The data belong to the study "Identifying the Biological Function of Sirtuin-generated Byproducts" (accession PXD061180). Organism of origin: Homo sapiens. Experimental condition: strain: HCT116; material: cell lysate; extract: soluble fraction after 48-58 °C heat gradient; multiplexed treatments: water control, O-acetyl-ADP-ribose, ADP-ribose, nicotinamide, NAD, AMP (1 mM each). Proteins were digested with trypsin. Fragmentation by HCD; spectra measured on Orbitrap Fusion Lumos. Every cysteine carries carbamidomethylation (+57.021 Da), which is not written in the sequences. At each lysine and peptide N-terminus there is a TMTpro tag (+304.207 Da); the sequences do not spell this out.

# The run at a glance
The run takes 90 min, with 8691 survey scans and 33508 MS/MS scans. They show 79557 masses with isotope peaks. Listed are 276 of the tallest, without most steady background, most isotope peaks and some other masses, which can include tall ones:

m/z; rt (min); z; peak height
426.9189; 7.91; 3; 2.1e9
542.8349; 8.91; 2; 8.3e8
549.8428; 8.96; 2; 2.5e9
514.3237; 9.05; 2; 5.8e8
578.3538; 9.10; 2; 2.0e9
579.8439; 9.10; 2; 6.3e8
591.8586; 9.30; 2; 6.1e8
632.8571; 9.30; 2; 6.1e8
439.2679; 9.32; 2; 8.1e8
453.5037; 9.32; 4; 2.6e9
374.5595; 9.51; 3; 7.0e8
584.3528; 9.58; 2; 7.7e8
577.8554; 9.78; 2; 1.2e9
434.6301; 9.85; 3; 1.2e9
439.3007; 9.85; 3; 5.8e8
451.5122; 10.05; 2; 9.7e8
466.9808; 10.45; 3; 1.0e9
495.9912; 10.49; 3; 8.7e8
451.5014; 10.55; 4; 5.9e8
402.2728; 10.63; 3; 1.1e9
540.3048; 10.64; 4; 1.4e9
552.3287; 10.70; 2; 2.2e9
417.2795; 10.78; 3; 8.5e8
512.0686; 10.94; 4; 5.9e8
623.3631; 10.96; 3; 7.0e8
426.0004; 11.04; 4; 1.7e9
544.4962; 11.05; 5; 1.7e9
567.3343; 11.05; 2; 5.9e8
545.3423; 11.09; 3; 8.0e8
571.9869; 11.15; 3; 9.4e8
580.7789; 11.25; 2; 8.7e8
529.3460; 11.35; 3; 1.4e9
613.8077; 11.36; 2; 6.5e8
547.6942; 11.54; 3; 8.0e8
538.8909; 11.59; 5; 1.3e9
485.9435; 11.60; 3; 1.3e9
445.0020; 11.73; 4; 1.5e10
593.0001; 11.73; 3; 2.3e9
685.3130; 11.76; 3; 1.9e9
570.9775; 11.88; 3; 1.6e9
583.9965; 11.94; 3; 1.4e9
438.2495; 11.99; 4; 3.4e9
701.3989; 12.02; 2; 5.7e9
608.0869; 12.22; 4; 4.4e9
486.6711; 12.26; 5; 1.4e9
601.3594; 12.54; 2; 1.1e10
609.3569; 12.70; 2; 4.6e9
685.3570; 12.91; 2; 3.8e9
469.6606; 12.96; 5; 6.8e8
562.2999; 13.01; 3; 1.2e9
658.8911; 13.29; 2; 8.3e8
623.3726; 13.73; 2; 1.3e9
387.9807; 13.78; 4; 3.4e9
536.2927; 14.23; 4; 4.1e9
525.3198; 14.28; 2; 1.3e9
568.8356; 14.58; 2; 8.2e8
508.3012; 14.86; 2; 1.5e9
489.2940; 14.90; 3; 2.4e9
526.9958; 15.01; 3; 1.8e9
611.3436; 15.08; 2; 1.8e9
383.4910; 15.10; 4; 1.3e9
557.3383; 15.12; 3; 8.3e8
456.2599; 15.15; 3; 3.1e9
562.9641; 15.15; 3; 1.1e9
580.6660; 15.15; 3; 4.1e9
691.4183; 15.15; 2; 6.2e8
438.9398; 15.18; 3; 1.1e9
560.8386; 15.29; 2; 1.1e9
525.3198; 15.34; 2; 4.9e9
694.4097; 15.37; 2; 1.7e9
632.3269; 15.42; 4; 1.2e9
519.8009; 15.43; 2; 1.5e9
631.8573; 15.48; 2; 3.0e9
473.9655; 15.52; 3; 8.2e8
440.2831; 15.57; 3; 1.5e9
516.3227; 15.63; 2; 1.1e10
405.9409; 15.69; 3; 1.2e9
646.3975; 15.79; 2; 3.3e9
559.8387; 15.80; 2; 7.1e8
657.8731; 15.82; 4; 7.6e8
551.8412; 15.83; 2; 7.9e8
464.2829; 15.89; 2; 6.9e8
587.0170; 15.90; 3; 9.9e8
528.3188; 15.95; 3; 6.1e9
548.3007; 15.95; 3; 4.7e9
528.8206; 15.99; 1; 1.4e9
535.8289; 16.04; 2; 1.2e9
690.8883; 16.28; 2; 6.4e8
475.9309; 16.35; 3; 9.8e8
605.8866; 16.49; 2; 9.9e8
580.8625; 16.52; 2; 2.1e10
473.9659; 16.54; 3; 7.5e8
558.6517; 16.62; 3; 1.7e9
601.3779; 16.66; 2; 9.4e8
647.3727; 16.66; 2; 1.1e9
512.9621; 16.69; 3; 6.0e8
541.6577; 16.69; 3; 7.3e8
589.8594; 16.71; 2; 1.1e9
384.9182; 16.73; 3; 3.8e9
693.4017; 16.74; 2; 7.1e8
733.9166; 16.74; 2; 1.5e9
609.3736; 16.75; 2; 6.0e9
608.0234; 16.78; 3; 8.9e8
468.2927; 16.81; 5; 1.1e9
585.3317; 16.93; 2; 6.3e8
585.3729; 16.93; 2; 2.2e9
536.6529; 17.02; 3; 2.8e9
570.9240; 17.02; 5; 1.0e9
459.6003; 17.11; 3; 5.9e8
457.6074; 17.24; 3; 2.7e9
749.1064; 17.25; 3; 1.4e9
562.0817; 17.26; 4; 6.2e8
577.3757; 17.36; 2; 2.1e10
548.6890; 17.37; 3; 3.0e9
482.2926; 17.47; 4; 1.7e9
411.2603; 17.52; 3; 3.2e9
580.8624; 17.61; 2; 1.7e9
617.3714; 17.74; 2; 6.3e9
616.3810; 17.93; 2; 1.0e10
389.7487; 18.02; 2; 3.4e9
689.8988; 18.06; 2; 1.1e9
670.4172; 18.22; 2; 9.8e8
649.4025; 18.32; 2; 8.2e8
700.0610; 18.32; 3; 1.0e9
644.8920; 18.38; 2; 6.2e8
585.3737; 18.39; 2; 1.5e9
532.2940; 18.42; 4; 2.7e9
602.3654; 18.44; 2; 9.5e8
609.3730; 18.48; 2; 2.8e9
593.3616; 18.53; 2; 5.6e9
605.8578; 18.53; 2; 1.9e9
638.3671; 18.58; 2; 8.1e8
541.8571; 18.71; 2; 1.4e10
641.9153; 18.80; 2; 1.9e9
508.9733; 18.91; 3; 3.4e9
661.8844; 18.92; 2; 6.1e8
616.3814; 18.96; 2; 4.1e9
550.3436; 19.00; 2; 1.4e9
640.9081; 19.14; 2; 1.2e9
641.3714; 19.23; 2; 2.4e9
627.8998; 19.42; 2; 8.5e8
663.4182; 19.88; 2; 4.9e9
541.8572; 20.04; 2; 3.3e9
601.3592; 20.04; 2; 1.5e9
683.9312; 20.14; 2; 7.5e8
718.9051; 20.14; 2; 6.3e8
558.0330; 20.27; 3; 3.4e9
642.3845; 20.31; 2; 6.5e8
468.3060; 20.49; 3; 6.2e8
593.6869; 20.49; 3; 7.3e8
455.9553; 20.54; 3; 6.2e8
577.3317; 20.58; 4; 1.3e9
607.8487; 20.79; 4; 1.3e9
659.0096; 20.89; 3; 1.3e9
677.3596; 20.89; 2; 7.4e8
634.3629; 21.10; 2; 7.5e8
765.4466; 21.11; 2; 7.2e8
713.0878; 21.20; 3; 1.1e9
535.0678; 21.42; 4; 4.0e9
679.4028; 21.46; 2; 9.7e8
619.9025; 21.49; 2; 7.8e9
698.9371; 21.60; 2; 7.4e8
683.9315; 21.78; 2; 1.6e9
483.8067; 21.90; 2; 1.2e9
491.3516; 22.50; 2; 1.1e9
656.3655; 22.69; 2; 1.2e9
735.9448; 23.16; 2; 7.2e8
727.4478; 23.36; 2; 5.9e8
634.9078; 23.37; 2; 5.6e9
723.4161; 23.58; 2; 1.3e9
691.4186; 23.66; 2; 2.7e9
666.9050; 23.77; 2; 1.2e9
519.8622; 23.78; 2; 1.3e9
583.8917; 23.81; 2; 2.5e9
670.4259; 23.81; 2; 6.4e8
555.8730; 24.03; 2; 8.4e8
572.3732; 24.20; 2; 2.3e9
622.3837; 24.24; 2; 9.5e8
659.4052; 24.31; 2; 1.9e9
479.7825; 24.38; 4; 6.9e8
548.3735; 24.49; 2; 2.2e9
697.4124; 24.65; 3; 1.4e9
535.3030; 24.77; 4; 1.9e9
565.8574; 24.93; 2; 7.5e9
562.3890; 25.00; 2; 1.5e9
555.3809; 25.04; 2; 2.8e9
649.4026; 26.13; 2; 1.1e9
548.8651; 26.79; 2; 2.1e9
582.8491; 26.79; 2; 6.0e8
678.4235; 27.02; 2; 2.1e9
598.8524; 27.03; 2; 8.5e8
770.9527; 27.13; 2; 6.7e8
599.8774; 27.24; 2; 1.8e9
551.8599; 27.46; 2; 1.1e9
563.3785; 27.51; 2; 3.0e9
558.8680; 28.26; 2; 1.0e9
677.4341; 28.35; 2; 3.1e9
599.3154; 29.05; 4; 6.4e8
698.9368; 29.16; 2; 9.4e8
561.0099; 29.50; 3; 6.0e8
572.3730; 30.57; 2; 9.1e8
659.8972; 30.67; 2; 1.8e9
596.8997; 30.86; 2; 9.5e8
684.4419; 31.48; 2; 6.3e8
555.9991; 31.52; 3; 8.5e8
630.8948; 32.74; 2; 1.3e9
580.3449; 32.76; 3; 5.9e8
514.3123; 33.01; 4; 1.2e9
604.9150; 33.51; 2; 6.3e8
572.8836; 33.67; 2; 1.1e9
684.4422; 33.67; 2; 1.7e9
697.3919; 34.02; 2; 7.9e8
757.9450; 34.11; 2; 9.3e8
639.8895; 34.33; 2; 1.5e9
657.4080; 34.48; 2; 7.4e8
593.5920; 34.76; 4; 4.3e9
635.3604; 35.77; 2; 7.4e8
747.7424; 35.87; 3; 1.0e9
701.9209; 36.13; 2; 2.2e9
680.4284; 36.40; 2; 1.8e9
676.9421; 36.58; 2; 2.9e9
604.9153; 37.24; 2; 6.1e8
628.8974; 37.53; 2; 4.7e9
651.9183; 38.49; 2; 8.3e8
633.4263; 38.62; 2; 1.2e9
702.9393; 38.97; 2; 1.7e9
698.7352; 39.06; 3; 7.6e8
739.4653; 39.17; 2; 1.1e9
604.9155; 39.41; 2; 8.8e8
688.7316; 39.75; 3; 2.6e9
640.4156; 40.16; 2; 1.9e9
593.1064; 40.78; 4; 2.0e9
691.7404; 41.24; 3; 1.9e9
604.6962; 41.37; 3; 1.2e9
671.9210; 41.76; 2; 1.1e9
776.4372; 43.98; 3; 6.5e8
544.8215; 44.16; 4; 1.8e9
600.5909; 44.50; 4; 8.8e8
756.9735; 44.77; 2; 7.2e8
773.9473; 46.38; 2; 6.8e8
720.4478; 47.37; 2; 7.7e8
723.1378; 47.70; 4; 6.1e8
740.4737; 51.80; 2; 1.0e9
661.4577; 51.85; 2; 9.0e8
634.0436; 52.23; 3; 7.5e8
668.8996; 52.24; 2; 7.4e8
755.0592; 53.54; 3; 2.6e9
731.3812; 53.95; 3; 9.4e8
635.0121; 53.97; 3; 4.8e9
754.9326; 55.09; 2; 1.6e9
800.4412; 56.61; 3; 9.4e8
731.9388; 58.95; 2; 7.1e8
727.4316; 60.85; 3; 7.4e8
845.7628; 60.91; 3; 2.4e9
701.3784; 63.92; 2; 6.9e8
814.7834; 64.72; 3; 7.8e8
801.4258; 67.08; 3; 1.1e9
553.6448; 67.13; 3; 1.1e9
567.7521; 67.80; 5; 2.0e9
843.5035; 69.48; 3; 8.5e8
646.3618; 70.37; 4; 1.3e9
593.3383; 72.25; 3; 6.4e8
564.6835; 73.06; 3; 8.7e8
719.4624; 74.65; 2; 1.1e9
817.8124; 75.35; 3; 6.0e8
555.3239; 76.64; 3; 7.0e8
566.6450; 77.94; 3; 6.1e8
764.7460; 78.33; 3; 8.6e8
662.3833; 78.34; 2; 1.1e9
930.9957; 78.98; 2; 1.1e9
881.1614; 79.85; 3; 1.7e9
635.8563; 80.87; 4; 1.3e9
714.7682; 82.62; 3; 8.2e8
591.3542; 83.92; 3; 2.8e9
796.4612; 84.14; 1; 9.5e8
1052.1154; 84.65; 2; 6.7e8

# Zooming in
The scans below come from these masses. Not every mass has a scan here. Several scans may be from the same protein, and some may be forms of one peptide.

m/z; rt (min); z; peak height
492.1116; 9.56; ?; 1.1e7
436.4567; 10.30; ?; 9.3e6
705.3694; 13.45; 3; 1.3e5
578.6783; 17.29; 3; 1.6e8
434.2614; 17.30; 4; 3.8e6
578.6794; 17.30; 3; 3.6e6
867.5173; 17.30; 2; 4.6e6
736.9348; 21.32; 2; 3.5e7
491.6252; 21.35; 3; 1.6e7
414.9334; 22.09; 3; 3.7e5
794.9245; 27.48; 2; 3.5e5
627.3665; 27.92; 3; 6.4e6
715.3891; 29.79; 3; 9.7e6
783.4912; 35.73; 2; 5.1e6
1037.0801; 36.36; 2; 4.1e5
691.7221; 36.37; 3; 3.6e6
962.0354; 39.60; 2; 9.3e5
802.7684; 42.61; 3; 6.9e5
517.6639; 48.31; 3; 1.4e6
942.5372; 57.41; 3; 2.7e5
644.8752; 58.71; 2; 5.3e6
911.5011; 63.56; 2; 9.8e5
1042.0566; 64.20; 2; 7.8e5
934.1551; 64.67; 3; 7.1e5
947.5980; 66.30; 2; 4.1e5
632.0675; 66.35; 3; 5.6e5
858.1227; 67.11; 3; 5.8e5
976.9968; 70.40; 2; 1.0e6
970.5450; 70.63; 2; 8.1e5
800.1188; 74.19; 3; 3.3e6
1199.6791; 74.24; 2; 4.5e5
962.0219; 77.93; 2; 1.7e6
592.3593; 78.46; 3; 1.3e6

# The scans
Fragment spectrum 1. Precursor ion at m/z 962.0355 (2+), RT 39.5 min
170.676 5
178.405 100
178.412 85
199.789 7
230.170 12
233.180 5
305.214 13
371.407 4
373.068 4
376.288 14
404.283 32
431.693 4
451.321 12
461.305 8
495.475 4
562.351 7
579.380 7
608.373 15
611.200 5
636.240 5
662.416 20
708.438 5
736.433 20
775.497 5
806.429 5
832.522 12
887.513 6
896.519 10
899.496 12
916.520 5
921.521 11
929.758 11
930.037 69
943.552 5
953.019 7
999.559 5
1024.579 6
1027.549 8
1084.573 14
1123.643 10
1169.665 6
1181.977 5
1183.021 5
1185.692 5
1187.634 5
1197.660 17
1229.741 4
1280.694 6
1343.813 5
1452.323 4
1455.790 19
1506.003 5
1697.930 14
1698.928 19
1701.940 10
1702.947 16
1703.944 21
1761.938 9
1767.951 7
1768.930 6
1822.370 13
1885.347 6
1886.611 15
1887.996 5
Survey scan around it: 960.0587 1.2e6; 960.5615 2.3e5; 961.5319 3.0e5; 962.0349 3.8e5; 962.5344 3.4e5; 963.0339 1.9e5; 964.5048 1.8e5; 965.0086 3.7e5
First choice: VGFQYQGIM(ox)QK, probability 99%
From: YLP motif-containing protein 1 (YLPM1, P49750)
Annotation:
- intact tag, 305.214
- a1, 376.288
- b1, 404.283
- y1, 451.321
- b2, 461.305
- y2-NH3, 562.351
- y2, 579.380
- b3, 608.373
- y3-CH4SO, 662.416
- a4, 708.438
- b4, 736.433
- y4-CH4SO, 775.497
- y5-CH4SO, 832.522
- y5, 896.519
- b5, 899.496
- precursor-CH4SO++, 930.037
- a6, 999.559
- y6, 1024.579
- b6, 1027.549
- b7, 1084.573
- y7-CH4SO, 1123.643
- a8, 1169.665
- y7, 1187.634
- b8, 1197.660
- b9-CH4SO, 1280.694
- y10-CH4SO, 1455.790

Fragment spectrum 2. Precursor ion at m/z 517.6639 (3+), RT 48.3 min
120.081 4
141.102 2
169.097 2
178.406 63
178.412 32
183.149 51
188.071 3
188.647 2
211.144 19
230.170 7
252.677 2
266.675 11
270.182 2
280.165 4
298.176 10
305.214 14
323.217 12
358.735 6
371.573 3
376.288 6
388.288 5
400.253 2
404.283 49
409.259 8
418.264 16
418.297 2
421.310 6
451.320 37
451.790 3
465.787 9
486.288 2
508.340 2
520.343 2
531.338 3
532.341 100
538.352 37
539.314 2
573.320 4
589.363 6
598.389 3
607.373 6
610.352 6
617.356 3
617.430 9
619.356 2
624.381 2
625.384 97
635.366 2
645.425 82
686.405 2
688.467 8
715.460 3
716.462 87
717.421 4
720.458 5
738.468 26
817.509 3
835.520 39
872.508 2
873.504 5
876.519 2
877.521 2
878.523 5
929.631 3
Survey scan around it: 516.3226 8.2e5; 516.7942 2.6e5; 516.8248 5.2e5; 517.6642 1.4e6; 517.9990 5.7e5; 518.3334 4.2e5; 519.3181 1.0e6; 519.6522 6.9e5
First choice: VQLAPLSSK, probability 99%
From: Host cell factor 1 (HCFC1, P51610)
Annotation:
- int. AP-CO, 141.102
- int. AP, 169.097
- int. PL-CO, 183.149
- int. PL, 211.144
- int. PLS-H2O, 280.165
- int. PLS, 298.176
- intact tag, 305.214
- a1, 376.288
- b1, 404.283
- y5-H2O++, 409.259
- y5++, 418.264
- y1, 451.320
- y2-H2O, 520.343
- b2, 532.341
- y2, 538.352
- y3-H2O, 607.373
- a3, 617.430
- y3, 625.384
- b3, 645.425
- a4, 688.467
- b4, 716.462
- y4-H2O, 720.458
- y4, 738.468
- y5-H2O, 817.509
- y5, 835.520

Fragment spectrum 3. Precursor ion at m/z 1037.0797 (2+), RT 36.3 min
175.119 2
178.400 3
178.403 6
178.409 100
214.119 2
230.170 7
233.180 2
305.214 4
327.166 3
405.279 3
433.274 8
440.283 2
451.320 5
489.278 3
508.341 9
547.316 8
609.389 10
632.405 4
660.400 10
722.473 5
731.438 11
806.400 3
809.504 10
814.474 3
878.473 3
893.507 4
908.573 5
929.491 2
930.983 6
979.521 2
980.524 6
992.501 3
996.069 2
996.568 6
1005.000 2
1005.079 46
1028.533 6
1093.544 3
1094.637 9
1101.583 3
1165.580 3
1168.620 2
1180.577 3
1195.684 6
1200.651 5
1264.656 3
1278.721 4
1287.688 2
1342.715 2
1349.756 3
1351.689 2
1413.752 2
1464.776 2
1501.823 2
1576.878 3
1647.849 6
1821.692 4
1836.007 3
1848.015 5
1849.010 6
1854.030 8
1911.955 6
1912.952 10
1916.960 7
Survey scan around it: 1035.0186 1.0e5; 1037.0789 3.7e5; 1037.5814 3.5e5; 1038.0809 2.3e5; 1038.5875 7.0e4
First choice: QNLAM(ox)TGEVSLTGK, probability 99%
From: Lon protease homolog, mitochondrial (LONP1, P36776)
Annotation:
- intact tag, 305.214
- a1, 405.279
- b1, 433.274
- y1, 451.320
- y2, 508.341
- b2, 547.316
- y3, 609.389
- a3, 632.405
- b3, 660.400
- y4, 722.473
- b4, 731.438
- y5, 809.504
- b5-CH4SO, 814.474
- b5, 878.473
- y6, 908.573
- b6, 979.521
- precursor-CH4SO++, 1005.079
- y8, 1094.637
- b8-CH4SO, 1101.583
- b8, 1165.580
- y9, 1195.684
- b9-CH4SO, 1200.651
- b9, 1264.656
- y10-CH4SO, 1278.721
- b10-CH4SO, 1287.688
- y10, 1342.715
- y11-CH4SO, 1349.756
- b10, 1351.689
- y11, 1413.752
- b11, 1464.776
- b12-CH4SO, 1501.823
- y13-CH4SO, 1576.878

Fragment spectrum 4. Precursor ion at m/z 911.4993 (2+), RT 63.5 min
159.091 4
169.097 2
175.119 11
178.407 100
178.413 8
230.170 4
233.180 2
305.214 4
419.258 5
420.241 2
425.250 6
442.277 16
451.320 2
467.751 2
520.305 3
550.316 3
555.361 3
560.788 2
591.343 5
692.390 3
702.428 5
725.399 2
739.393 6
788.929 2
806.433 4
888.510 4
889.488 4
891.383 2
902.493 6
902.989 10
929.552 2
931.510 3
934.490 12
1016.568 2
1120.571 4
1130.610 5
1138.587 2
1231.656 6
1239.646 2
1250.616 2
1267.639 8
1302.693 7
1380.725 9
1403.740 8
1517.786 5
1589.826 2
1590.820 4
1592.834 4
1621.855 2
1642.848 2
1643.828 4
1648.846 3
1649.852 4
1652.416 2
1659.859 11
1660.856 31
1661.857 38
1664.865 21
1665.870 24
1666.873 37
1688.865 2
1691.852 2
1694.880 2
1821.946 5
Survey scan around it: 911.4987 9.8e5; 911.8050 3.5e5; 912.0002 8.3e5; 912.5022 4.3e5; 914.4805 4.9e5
First choice: NTATNQWFIPAVR, probability 98%
From: Host cell factor 1 (HCFC1, P51610) (or a close relative)
Annotation:
- Imm-W, 159.091
- y1, 175.119
- intact tag, 305.214
- b1, 419.258
- y4-NH3, 425.250
- y4, 442.277
- b2, 520.305
- y5, 555.361
- b3, 591.343
- b4, 692.390
- y6, 702.428
- b5, 806.433
- y7, 888.510
- precursor-H2O++, 902.493
- precursor-NH3++, 902.989
- b6, 934.490
- y8, 1016.568
- b7, 1120.571
- y9, 1130.610
- y10, 1231.656
- a8, 1239.646
- b8-NH3, 1250.616
- b8, 1267.639
- y11, 1302.693
- b9, 1380.725
- y12, 1403.740

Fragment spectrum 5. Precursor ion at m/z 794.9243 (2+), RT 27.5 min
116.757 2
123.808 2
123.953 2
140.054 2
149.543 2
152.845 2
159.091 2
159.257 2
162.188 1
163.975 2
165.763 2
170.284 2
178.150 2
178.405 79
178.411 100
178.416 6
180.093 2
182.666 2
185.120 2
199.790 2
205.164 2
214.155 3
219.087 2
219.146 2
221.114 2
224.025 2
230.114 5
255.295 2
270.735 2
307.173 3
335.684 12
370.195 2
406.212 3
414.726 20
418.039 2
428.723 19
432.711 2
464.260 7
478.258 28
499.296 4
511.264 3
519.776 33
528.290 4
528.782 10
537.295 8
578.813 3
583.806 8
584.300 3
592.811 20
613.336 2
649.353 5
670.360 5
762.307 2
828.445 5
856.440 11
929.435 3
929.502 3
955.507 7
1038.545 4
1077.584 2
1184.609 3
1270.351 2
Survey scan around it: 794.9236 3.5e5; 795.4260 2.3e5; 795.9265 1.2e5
First choice: GHNGWVTQIATT, probability 99%
From: Small ribosomal subunit protein RACK1 (RACK1, P63244)
Annotation:
- Imm-W, 159.091
- y2, 221.114
- b6++, 478.258
- b2, 499.296
- b7-H2O++, 519.776
- b7++, 528.782
- b8-H2O++, 583.806
- b8-NH3++, 584.300
- b8++, 592.811
- b3, 613.336
- b9++, 649.353
- b4, 670.360
- a5, 828.445
- b5, 856.440
- b6, 955.507
- b7-H2O, 1038.545
- b8, 1184.609

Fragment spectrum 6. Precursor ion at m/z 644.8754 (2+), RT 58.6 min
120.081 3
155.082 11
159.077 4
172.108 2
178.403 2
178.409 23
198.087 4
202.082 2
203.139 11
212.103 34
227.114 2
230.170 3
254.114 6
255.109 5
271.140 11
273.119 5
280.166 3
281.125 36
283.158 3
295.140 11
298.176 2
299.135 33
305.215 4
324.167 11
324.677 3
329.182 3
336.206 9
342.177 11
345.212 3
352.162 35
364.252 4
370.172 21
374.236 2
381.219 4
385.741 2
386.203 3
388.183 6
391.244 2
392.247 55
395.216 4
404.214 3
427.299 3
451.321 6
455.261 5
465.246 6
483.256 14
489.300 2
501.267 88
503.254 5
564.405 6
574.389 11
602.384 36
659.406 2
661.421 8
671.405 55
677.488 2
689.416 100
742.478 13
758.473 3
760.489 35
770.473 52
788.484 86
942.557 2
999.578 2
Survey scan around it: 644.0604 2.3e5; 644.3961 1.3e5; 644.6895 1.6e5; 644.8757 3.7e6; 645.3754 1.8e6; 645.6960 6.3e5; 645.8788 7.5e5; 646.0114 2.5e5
First choice: SPISVPGGSAL, probability 99%
From: Host cell factor 1 (HCFC1, P51610)
Annotation:
- int. PG, 155.082
- int. SA, 159.077
- int. GGS, 202.082
- y2, 203.139
- int. PGG, 212.103
- int. GGSA, 273.119
- int. PIS-H2O, 280.166
- int. PIS, 298.176
- int. PGGS, 299.135
- intact tag, 305.215
- y4-H2O, 329.182
- a1, 364.252
- int. PGGSA, 370.172
- y5-H2O, 386.203
- b1, 392.247
- y5, 404.214
- y6-H2O, 483.256
- b2, 489.300
- y6, 501.267
- a3, 574.389
- b3, 602.384
- a4, 661.421
- b4-H2O, 671.405
- b4, 689.416
- a5, 760.489
- b5-H2O, 770.473
- b5, 788.484
- b7, 942.557
- b8, 999.578

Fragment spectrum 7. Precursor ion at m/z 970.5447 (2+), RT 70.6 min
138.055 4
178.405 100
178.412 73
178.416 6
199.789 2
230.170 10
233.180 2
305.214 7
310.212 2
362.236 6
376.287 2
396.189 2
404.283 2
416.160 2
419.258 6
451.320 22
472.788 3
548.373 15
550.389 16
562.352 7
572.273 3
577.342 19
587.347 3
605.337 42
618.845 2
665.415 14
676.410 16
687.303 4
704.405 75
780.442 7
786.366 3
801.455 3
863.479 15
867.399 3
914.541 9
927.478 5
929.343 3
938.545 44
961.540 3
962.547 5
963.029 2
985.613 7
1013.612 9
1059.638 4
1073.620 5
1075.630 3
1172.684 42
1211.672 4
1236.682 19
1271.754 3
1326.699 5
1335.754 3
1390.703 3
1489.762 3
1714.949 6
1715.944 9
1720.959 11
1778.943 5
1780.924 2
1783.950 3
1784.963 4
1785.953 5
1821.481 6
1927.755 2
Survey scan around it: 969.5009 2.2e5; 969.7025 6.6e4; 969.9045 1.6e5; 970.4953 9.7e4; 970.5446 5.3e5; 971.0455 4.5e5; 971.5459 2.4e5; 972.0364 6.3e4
First choice: GGWVPLVM(ox)DDVK, probability 99%
From: Host cell factor 1 (HCFC1, P51610)
Annotation:
- intact tag, 305.214
- int. VPL, 310.212
- b1, 362.236
- b2, 419.258
- y1, 451.320
- y2, 550.389
- int. PLVM(ox)D, 572.273
- a3, 577.342
- b3, 605.337
- y8++, 618.845
- y3, 665.415
- a4, 676.410
- int. PLVM(ox)DD, 687.303
- b4, 704.405
- y4, 780.442
- b5, 801.455
- y5-CH4SO, 863.479
- b6, 914.541
- y5, 927.478
- precursor-CH4SO++, 938.545
- precursor-H2O++, 961.540
- y6-CH4SO, 962.547
- a7, 985.613
- b7, 1013.612
- y7-CH4SO, 1075.630
- y8-CH4SO, 1172.684
- b9-CH4SO, 1211.672
- y8, 1236.682
- y9-CH4SO, 1271.754
- b10-CH4SO, 1326.699
- y9, 1335.754
- b10, 1390.703
- b11, 1489.762

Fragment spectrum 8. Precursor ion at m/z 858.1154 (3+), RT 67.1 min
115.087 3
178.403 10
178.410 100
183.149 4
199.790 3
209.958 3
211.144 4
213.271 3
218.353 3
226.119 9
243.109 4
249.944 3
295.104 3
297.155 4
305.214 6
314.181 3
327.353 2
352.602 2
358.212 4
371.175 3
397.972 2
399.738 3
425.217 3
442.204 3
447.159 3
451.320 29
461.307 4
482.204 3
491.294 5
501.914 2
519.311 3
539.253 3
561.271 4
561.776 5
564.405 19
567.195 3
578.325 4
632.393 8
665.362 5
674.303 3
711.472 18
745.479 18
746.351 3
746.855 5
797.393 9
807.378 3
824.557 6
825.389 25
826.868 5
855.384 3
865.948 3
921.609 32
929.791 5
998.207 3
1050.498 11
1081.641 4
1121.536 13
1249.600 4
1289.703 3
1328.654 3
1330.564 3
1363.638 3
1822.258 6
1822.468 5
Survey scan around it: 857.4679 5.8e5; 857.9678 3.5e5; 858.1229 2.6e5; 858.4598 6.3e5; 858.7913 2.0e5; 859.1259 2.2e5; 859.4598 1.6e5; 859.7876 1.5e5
First choice: WSSCPQAQNQCPLFLK, probability 99%
From: Mediator of RNA polymerase II transcription subunit 13-like (MED13L, Q71F56)
Annotation:
- int. PQA, 297.155
- intact tag, 305.214
- int. PLF, 358.212
- int. CPL, 371.175
- int. PQAQ, 425.217
- int. QAQN, 442.204
- y1, 451.320
- y5++, 461.307
- b1, 491.294
- y2, 564.405
- b2, 578.325
- b3, 665.362
- y3, 711.472
- a4, 797.393
- b4-H2O, 807.378
- y4, 824.557
- b4, 825.389
- y5, 921.609
- b6, 1050.498
- y6, 1081.641
- b7, 1121.536
- b8, 1249.600
- b9, 1363.638

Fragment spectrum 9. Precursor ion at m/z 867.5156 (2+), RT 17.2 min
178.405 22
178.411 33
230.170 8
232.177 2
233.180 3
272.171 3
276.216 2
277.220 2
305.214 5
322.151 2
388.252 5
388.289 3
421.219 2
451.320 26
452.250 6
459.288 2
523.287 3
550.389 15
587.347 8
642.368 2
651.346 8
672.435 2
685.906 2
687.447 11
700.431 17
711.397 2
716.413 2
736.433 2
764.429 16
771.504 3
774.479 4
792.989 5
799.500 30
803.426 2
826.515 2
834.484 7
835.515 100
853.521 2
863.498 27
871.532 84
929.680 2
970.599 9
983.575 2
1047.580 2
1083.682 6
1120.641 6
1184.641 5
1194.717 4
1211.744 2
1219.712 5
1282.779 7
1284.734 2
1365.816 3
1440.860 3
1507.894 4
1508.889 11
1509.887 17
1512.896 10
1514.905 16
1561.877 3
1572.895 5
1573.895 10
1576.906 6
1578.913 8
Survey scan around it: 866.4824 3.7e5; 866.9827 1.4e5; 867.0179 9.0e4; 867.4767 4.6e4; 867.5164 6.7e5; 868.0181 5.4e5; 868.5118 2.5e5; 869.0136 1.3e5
First choice: M(ox)AQLVPSHVK, probability 99%
From: Epoxide hydrolase 1 (EPHX1, P07099)
Annotation:
- intact tag, 305.214
- int. PSH, 322.151
- int. VPSH, 421.219
- y1, 451.320
- b1, 452.250
- b2-CH4SO, 459.288
- b2, 523.287
- y2, 550.389
- b3-CH4SO, 587.347
- b3, 651.346
- y3, 687.447
- b4-CH4SO, 700.431
- a4, 736.433
- b4, 764.429
- y4, 774.479
- b5-CH4SO, 799.500
- precursor-CH4SO++, 835.515
- y5-H2O, 853.521
- b5, 863.498
- y5, 871.532
- y6, 970.599
- b7, 1047.580
- y7, 1083.682
- b8-CH4SO, 1120.641
- b8, 1184.641
- y8-NH3, 1194.717
- y8, 1211.744
- b9-CH4SO, 1219.712
- y9, 1282.779

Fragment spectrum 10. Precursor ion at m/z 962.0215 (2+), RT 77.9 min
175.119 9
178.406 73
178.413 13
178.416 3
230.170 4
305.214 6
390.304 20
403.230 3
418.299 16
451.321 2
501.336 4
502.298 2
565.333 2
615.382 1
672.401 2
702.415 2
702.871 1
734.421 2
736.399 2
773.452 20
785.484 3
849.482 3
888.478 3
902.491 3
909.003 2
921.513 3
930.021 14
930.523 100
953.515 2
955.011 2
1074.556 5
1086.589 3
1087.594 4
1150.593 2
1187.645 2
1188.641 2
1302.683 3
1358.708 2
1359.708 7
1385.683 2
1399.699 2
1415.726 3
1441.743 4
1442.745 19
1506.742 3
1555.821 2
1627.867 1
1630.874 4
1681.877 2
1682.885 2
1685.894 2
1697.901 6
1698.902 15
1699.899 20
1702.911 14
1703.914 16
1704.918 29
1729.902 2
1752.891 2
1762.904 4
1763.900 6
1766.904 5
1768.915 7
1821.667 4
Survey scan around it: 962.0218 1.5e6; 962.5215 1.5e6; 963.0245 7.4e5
First choice: IM(ox)GNIWDASLVVER, probability 99%
From: Nuclear pore complex protein Nup155 (NUP155, O75694)
Annotation:
- y1, 175.119
- intact tag, 305.214
- a1, 390.304
- y3, 403.230
- b1, 418.299
- b2-CH4SO, 501.336
- y4, 502.298
- b2, 565.333
- y5, 615.382
- b4-CH4SO, 672.401
- y6, 702.415
- b4, 736.399
- y7, 773.452
- b5-CH4SO, 785.484
- b5, 849.482
- y8, 888.478
- precursor-CH4SO++, 930.021
- precursor-NH3++, 953.515
- y9, 1074.556
- b7-CH4SO, 1086.589
- b7-CH4SO isotope, 1087.594
- b7, 1150.593
- y10, 1187.645
- y10 isotope, 1188.641
- y12, 1358.708
- y13-CH4SO, 1441.743

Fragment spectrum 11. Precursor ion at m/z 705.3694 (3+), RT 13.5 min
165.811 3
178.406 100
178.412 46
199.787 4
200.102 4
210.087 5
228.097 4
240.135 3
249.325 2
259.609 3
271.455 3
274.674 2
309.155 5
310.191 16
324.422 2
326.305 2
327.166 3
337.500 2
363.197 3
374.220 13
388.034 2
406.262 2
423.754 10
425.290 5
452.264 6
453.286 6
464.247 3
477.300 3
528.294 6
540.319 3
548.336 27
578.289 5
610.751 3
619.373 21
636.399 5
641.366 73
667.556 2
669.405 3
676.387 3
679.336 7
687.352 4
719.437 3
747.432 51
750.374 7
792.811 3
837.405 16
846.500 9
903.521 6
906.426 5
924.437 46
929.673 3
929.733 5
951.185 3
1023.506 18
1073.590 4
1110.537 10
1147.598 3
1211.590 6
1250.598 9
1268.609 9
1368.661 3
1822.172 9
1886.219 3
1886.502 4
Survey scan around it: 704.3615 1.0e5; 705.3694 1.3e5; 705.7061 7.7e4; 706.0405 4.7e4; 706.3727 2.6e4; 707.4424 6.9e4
First choice: TAAAQVGTSVSSATNTSTR, probability 99%
From: Host cell factor 1 (HCFC1, P51610)
Annotation:
- int. AQ, 200.102
- y3, 363.197
- b1, 406.262
- y4, 464.247
- b2, 477.300
- b3, 548.336
- y5, 578.289
- b4, 619.373
- y6, 679.336
- a5, 719.437
- b5, 747.432
- y7, 750.374
- y8, 837.405
- b6, 846.500
- b7, 903.521
- y9-H2O, 906.426
- y9, 924.437
- y10, 1023.506
- b9-H2O, 1073.590
- y11, 1110.537
- y12, 1211.590
- y13-H2O, 1250.598
- y13, 1268.609

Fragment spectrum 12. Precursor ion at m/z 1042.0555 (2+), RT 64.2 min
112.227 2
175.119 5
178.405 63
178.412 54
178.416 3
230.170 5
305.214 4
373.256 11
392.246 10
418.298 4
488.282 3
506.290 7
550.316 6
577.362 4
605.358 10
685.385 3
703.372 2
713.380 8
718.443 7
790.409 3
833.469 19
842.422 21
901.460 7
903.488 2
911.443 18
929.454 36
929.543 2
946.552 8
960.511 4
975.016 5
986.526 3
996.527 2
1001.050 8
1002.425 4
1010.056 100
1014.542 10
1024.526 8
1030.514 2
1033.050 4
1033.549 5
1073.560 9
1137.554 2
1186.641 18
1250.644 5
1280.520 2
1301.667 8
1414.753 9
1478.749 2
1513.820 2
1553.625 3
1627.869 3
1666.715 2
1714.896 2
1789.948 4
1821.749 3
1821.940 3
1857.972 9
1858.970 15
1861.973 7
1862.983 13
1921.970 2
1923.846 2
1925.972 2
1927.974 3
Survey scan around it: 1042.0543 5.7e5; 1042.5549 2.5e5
First choice: SNVLDISM(ox)LSSQDVVR, probability 99%
From: Mediator of RNA polymerase II transcription subunit 13-like (MED13L, Q71F56)
Annotation:
- y1, 175.119
- intact tag, 305.214
- y3, 373.256
- b1, 392.246
- y4, 488.282
- b2, 506.290
- a3, 577.362
- b3, 605.358
- y6, 703.372
- b4, 718.443
- y7, 790.409
- b5, 833.469
- y8, 903.488
- b6, 946.552
- y9-CH4SO, 986.526
- precursor-CH4SO++, 1010.056
- precursor-H2O++, 1033.050
- precursor-NH3++, 1033.549
- y10-CH4SO, 1073.560
- y10, 1137.554
- y11-CH4SO, 1186.641
- y11, 1250.644
- y12-CH4SO, 1301.667
- y13-CH4SO, 1414.753
- y13, 1478.749
- y14-CH4SO, 1513.820
- y15-CH4SO, 1627.869

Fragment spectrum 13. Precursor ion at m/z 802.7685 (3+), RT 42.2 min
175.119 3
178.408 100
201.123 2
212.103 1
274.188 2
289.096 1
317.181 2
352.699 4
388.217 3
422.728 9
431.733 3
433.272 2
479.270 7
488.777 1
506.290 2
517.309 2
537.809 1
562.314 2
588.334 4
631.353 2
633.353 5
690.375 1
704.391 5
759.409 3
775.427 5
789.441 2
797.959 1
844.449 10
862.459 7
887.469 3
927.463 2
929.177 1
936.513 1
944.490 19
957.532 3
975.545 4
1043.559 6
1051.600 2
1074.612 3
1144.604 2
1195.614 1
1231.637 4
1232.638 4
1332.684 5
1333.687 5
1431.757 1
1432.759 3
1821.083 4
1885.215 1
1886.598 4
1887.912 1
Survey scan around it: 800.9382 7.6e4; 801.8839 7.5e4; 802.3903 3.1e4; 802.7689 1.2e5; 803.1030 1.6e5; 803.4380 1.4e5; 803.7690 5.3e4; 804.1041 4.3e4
First choice: QEAAASLVTSTVGQQNGSVVR, probability 99%
From: Host cell factor 1 (HCFC1, P51610)
Annotation:
- y1, 175.119
- y2, 274.188
- b1, 433.272
- y5, 517.309
- b2, 562.314
- y6, 631.353
- b3, 633.353
- b4, 704.391
- y7, 759.409
- b5, 775.427
- b6-H2O, 844.449
- b6, 862.459
- y8, 887.469
- y9-NH3, 927.463
- y9, 944.490
- b7-H2O, 957.532
- b7, 975.545
- y10, 1043.559
- b8, 1074.612
- y11, 1144.604
- y12, 1231.637
- y12 isotope, 1232.638
- y13, 1332.684
- y13 isotope, 1333.687
- y14, 1431.757

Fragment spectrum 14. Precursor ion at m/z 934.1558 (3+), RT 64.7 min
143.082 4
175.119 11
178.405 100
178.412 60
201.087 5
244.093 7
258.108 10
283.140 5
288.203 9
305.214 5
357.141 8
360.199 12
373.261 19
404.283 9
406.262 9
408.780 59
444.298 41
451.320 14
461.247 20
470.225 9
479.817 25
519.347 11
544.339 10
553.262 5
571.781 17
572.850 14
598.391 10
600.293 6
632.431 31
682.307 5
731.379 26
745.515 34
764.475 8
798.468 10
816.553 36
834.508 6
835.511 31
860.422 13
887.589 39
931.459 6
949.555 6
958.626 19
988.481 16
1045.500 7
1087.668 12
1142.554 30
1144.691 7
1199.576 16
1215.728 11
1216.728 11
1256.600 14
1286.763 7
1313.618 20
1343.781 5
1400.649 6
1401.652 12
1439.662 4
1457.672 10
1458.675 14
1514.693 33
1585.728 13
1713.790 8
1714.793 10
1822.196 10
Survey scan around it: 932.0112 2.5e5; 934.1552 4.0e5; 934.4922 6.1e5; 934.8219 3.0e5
First choice: TLLLAAAEGAAGGSGGGPGGAEGGGVTGGAR, probability 99%
From: Proline-rich protein 36 (PRR36, Q9H6K5)
Annotation:
- int. AA, 143.082
- y1, 175.119
- int. AE, 201.087
- int. EGG, 244.093
- int. AEG, 258.108
- int. PGGA, 283.140
- intact tag, 305.214
- y4, 360.199
- b1, 406.262
- y5, 461.247
- b2, 519.347
- y14++, 571.781
- y15++, 600.293
- b3, 632.431
- y9, 731.379
- b4, 745.515
- b5, 816.553
- y10, 860.422
- b6, 887.589
- y11, 931.459
- b7, 958.626
- y12, 988.481
- y13, 1045.500
- b8, 1087.668
- y14, 1142.554
- b9, 1144.691
- y15, 1199.576
- b10, 1215.728
- b10 isotope, 1216.728
- y16, 1256.600
- b11, 1286.763
- y17, 1313.618
- b12, 1343.781
- y18, 1400.649
- y19-H2O, 1439.662
- y19, 1457.672
- y19 isotope, 1458.675
- y20, 1514.693
- y21, 1585.728
- y23, 1713.790
- y23 isotope, 1714.793

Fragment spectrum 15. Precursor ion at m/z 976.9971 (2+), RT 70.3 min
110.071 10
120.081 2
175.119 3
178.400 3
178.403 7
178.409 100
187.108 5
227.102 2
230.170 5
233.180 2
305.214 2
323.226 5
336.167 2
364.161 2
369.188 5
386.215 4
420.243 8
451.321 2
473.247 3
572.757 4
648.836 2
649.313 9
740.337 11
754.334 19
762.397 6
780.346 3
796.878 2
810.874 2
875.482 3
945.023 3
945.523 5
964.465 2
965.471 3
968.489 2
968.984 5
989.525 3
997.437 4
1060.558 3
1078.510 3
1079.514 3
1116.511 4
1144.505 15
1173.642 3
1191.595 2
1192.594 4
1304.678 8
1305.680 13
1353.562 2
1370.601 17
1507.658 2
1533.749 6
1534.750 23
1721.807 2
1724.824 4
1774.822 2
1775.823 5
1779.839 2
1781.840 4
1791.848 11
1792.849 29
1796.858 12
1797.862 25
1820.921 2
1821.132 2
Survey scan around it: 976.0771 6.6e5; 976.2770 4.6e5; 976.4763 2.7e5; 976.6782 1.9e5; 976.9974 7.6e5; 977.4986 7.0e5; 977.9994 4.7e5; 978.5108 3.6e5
First choice: DGGDIINALCFSPNR, probability 99%
From: Small ribosomal subunit protein RACK1 (RACK1, P63244)
Annotation:
- Imm-F, 120.081
- y1, 175.119
- intact tag, 305.214
- y3-NH3, 369.188
- y3, 386.215
- b1, 420.243
- y4, 473.247
- b4, 649.313
- b5, 762.397
- y6, 780.346
- b6, 875.482
- y8, 964.465
- precursor-NH3++, 968.489
- b7, 989.525
- b8, 1060.558
- y9, 1078.510
- y9 isotope, 1079.514
- b9, 1173.642
- y10, 1191.595
- y11, 1304.678
- y14, 1533.749

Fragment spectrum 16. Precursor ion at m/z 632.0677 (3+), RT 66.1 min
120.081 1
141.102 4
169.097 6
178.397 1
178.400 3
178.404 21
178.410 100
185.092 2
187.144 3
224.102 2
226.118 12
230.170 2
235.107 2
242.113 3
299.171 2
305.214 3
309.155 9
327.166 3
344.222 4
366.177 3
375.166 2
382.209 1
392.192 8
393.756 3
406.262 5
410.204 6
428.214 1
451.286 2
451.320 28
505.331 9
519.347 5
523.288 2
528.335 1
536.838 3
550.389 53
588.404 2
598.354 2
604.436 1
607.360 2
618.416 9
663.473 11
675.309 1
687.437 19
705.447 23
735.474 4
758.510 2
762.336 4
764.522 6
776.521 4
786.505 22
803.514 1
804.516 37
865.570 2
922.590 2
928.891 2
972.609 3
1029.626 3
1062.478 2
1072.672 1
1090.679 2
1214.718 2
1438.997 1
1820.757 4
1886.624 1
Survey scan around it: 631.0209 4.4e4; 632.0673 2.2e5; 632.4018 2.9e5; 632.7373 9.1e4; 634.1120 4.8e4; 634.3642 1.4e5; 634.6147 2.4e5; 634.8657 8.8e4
First choice: TVLSVPAGTTIVK, probability 99%
From: Host cell factor 1 (HCFC1, P51610)
Annotation:
- int. PA-CO, 141.102
- int. PA, 169.097
- int. PAG, 226.118
- intact tag, 305.214
- int. PAGT, 327.166
- b1, 406.262
- int. PAGTT, 428.214
- y1, 451.320
- b2, 505.331
- y8-H2O++, 536.838
- y2, 550.389
- b3, 618.416
- y3, 663.473
- b4-H2O, 687.437
- b4, 705.447
- y4, 764.522
- a5, 776.521
- b5-H2O, 786.505
- b5, 804.516
- y5, 865.570
- y6, 922.590
- b7, 972.609
- b8, 1029.626
- y8-H2O, 1072.672
- y8, 1090.679

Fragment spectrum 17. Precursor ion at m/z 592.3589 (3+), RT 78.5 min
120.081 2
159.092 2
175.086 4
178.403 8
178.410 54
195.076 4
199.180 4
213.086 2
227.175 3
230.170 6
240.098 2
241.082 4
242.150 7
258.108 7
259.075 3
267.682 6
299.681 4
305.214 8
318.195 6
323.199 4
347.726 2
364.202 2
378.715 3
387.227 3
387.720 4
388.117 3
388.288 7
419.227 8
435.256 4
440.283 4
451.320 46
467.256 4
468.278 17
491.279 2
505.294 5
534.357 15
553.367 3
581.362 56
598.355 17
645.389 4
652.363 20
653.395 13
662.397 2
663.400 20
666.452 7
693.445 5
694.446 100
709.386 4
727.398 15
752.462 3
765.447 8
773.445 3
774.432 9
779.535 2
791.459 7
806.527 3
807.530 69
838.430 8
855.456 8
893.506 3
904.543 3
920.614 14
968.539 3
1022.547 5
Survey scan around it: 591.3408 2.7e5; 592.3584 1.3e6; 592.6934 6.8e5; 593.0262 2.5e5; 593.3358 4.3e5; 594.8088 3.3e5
First choice: YLILLQEM(ox)K, probability 99%
From: TBC1 domain family member 2B (TBC1D2B, Q9UPU7)
Annotation:
- int. LI-CO, 199.180
- int. LI, 227.175
- int. QE-H2O, 240.098
- int. LQ, 242.150
- int. QE, 258.108
- y2-CH4SO++, 267.682
- y2++, 299.681
- intact tag, 305.214
- y3++, 364.202
- y4-H2O++, 419.227
- a1, 440.283
- y1, 451.320
- b1, 468.278
- y2-CH4SO, 534.357
- a2, 553.367
- b2, 581.362
- y2, 598.355
- y8-H2O++, 645.389
- y3-CH4SO, 663.400
- a3, 666.452
- b3, 694.446
- y3-H2O, 709.386
- y3, 727.398
- a4, 779.535
- y4-CH4SO, 791.459
- b4, 807.530
- y4-NH3, 838.430
- y4, 855.456
- y5-CH4SO, 904.543
- b5, 920.614
- y5, 968.539

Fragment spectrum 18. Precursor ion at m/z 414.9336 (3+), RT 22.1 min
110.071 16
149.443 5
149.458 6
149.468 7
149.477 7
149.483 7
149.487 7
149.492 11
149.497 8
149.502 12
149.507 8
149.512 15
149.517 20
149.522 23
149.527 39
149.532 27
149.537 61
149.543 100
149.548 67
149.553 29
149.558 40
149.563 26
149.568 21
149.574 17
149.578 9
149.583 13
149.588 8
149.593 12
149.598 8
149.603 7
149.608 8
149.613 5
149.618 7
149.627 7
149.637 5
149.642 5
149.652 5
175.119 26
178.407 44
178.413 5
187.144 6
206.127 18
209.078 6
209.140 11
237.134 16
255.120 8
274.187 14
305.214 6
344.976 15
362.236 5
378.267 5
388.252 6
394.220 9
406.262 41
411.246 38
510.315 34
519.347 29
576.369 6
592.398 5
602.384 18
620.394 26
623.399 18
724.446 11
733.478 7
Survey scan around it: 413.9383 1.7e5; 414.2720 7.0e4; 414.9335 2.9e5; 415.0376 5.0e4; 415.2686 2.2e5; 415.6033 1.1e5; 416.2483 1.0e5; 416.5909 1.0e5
First choice: TLTLVHVR, probability 99%
From: Nuclear pore complex protein Nup155 (NUP155, O75694)
Annotation:
- Imm-H, 110.071
- y1, 175.119
- y3++, 206.127
- y2, 274.187
- intact tag, 305.214
- a1, 378.267
- y3-NH3, 394.220
- b1, 406.262
- y3, 411.246
- y4, 510.315
- b2, 519.347
- a3, 592.398
- b3-H2O, 602.384
- b3, 620.394
- y5, 623.399
- y6, 724.446
- b4, 733.478

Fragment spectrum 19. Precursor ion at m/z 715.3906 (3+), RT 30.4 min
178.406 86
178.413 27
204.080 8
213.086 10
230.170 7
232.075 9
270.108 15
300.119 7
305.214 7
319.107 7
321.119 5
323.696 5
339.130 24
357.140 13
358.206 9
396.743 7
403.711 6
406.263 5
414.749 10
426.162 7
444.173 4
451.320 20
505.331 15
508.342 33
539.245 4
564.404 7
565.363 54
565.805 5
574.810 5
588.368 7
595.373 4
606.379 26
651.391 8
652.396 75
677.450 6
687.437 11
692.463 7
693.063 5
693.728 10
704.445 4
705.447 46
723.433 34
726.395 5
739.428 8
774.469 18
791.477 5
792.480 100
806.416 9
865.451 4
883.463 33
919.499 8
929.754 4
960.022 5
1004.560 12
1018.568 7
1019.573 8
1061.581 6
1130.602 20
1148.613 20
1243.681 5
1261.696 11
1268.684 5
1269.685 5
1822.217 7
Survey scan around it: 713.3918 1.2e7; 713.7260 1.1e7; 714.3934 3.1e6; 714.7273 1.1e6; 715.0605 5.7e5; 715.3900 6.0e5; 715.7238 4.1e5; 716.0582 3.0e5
First choice: TVTVSPDGSLCASGGK, probability 99%
From: Small ribosomal subunit protein RACK1 (RACK1, P63244)
Annotation:
- int. CA-CO, 204.080
- int. PD, 213.086
- int. CA, 232.075
- int. PDG, 270.108
- int. SPD, 300.119
- intact tag, 305.214
- int. CAS, 319.107
- int. SPDG, 357.140
- b1, 406.263
- y1, 451.320
- b2, 505.331
- y2, 508.342
- y3, 565.363
- b3-H2O, 588.368
- b3, 606.379
- y4, 652.396
- a4, 677.450
- b4-H2O, 687.437
- b4, 705.447
- y5, 723.433
- b5-H2O, 774.469
- b5, 792.480
- y6-H2O, 865.451
- y6, 883.463
- b7, 1004.560
- b8, 1061.581
- b9-H2O, 1130.602
- b9, 1148.613
- b10-H2O, 1243.681
- b10, 1261.696

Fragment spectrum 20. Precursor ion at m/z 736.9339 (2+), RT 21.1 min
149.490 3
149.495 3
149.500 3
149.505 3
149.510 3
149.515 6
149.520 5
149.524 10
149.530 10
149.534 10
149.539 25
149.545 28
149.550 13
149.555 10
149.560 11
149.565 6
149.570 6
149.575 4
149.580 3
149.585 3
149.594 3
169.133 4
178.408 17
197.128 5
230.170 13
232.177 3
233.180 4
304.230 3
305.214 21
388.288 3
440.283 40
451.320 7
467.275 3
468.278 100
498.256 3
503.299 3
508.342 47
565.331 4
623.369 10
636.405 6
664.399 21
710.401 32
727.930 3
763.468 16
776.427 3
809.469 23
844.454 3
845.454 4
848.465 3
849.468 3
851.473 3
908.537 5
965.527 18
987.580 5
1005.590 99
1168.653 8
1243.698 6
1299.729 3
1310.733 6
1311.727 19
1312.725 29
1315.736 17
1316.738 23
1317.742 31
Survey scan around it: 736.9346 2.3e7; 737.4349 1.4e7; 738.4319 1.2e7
First choice: YPVVSDGK, probability 99%
From: Procollagen-lysine,2-oxoglutarate 5-dioxygenase 1 (PLOD1, Q02809)
Annotation:
- int. PV-CO, 169.133
- int. PV, 197.128
- intact tag, 305.214
- a1, 440.283
- y1, 451.320
- b1, 468.278
- int. PVVSD, 498.256
- y7++, 503.299
- y2, 508.342
- b2, 565.331
- y3, 623.369
- a3, 636.405
- b3, 664.399
- y4, 710.401
- precursor-H2O++, 727.930
- b4, 763.468
- y5, 809.469
- y6, 908.537
- b6, 965.527
- y7-H2O, 987.580
- y7, 1005.590

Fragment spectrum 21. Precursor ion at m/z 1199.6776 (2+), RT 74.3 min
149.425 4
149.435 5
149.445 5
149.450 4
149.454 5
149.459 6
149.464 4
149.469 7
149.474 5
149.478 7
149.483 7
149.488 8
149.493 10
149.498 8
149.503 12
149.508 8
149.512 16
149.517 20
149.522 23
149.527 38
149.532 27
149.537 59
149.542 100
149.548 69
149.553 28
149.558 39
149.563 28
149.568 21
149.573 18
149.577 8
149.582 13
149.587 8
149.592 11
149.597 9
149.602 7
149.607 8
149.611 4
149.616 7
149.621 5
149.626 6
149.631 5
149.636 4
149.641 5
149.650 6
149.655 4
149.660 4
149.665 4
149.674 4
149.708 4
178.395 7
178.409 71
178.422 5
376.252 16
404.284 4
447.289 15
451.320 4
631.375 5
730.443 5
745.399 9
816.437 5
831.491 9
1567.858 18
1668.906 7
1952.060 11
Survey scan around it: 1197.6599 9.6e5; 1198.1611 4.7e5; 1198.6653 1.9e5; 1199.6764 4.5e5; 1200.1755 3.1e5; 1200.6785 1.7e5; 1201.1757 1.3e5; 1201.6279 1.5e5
First choice: AAPSVTPQAGTALLAPFPTQR, probability 85%
From: Host cell factor 1 (HCFC1, P51610)
Annotation:
- b1, 376.252
- b2, 447.289
- b4, 631.375
- b5, 730.443
- y6, 745.399
- y7, 816.437
- b6, 831.491
- y15, 1567.858
- y16, 1668.906
- y19, 1952.060

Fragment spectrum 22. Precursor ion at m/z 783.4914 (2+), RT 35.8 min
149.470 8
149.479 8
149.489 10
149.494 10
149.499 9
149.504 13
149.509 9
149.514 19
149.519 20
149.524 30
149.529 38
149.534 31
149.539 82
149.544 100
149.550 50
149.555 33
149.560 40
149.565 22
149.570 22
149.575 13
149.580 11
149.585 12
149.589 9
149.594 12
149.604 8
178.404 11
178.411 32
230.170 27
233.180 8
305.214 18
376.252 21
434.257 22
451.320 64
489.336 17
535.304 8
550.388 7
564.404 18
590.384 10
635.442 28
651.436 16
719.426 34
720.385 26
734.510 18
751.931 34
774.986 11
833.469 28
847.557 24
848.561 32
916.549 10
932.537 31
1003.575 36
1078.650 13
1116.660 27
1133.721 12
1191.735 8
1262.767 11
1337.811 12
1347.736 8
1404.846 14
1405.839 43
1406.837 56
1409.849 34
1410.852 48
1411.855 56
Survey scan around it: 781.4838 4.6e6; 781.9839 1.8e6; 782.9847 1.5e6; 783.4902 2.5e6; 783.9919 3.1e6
First choice: AITEPVTVK, probability 90%
From: Proto-oncogene c-Rel (REL, Q04864)
Annotation:
- intact tag, 305.214
- b1, 376.252
- y1, 451.320
- b2, 489.336
- y2, 550.388
- b3, 590.384
- y3, 651.436
- b4, 719.426
- precursor-NH3++, 774.986
- y5, 847.557

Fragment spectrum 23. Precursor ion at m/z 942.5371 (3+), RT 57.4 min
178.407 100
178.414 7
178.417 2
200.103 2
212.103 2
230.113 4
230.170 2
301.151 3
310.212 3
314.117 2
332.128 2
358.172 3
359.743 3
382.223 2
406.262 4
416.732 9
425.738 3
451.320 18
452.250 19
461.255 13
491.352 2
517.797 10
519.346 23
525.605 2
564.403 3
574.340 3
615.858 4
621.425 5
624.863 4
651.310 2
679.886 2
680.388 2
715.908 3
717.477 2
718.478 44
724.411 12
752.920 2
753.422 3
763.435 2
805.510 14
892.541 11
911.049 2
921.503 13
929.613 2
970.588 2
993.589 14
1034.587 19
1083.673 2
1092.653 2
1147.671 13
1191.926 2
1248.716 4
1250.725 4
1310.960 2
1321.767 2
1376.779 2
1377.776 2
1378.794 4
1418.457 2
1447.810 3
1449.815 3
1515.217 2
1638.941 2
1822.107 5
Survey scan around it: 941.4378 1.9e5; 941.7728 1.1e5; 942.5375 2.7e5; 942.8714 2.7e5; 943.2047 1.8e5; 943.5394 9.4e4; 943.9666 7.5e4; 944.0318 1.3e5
First choice: TIPM(ox)SAIITQAGATGVTSSPGIK, probability 99%
From: Host cell factor 1 (HCFC1, P51610)
Annotation:
- int. QA, 200.103
- int. TQ-H2O, 212.103
- int. TQ, 230.113
- int. TQA, 301.151
- int. PM(ox)S-H2O, 314.117
- int. PM(ox)S, 332.128
- int. TQAG, 358.172
- y4++, 359.743
- b1, 406.262
- y1, 451.320
- a2, 491.352
- b2, 519.346
- y2, 564.403
- y3, 621.425
- y4, 718.478
- b4, 763.435
- y5, 805.510
- y6, 892.541
- b6, 921.503
- b7-CH4SO, 970.588
- y7, 993.589
- b7, 1034.587
- b8-CH4SO, 1083.673
- y8, 1092.653
- b8, 1147.671
- b9, 1248.716
- y10, 1250.725
- y11, 1321.767
- b10, 1376.779
- b10 isotope, 1377.776
- y12, 1378.794
- b11, 1447.810
- y13, 1449.815

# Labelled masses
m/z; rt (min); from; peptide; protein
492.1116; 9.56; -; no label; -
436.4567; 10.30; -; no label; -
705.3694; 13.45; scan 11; TAAAQVGTSVSSATNTSTR; HCFC1
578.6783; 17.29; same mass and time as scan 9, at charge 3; M(ox)AQLVPSHVK; EPHX1
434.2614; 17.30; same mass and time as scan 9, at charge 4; M(ox)AQLVPSHVK; EPHX1
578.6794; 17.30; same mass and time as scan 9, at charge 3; M(ox)AQLVPSHVK; EPHX1
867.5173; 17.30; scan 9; M(ox)AQLVPSHVK; EPHX1
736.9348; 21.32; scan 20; YPVVSDGK; PLOD1
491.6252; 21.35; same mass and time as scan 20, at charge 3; YPVVSDGK; PLOD1
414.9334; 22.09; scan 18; TLTLVHVR; NUP155
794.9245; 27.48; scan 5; GHNGWVTQIATT; RACK1
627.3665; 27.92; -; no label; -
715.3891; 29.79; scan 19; TVTVSPDGSLCASGGK; RACK1
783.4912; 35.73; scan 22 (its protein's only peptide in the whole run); AITEPVTVK; REL (rests on one peptide)
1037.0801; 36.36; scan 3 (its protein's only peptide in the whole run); QNLAM(ox)TGEVSLTGK; LONP1 (rests on one peptide)
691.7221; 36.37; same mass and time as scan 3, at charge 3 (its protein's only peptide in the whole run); QNLAM(ox)TGEVSLTGK; LONP1 (rests on one peptide)
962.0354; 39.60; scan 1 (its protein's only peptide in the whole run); VGFQYQGIM(ox)QK; YLPM1 (rests on one peptide)
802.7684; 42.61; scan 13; QEAAASLVTSTVGQQNGSVVR; HCFC1
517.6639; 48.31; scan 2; VQLAPLSSK; HCFC1
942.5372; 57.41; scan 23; TIPM(ox)SAIITQAGATGVTSSPGIK; HCFC1
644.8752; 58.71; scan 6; SPISVPGGSAL; HCFC1
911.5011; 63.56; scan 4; NTATNQWFIPAVR; HCFC1 (or a close relative)
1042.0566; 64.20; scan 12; SNVLDISM(ox)LSSQDVVR; MED13L
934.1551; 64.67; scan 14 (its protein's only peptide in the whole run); TLLLAAAEGAAGGSGGGPGGAEGGGVTGGAR; PRR36 (rests on one peptide)
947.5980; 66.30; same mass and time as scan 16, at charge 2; TVLSVPAGTTIVK; HCFC1
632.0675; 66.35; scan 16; TVLSVPAGTTIVK; HCFC1
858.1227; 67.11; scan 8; WSSCPQAQNQCPLFLK; MED13L
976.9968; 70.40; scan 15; DGGDIINALCFSPNR; RACK1
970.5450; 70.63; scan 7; GGWVPLVM(ox)DDVK; HCFC1
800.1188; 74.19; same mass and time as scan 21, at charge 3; AAPSVTPQAGTALLAPFPTQR; HCFC1
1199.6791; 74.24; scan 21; AAPSVTPQAGTALLAPFPTQR; HCFC1
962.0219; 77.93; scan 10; IM(ox)GNIWDASLVVER; NUP155
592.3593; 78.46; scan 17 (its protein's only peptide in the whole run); YLILLQEM(ox)K; TBC1D2B (rests on one peptide)

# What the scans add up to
- Scans 2, 4, 6, 7, 11, 13, 16, 21 and 23: 9 peptides of Host cell factor 1 (HCFC1, P51610). These scans cover residues 63-75, 271-282, 566-578, 612-630, 666-676, 771-793, 1053-1073, 1209-1217 and 1395-1415 of its 2035 residues. 1 of the peptides could also come from a close relative.
- Scans 5, 15 and 19: 3 peptides of Small ribosomal subunit protein RACK1 (RACK1, P63244). These scans cover residues 13-24, 197-212 and 231-245 of its 317 residues.
- Scans 8 and 12: 2 peptides of Mediator of RNA polymerase II transcription subunit 13-like (MED13L, Q71F56). These scans cover residues 1310-1325 and 2114-2129 of its 2210 residues.
- Scans 10 and 18: 2 peptides of Nuclear pore complex protein Nup155 (NUP155, O75694). These scans cover residues 384-391 and 673-686 of its 1391 residues.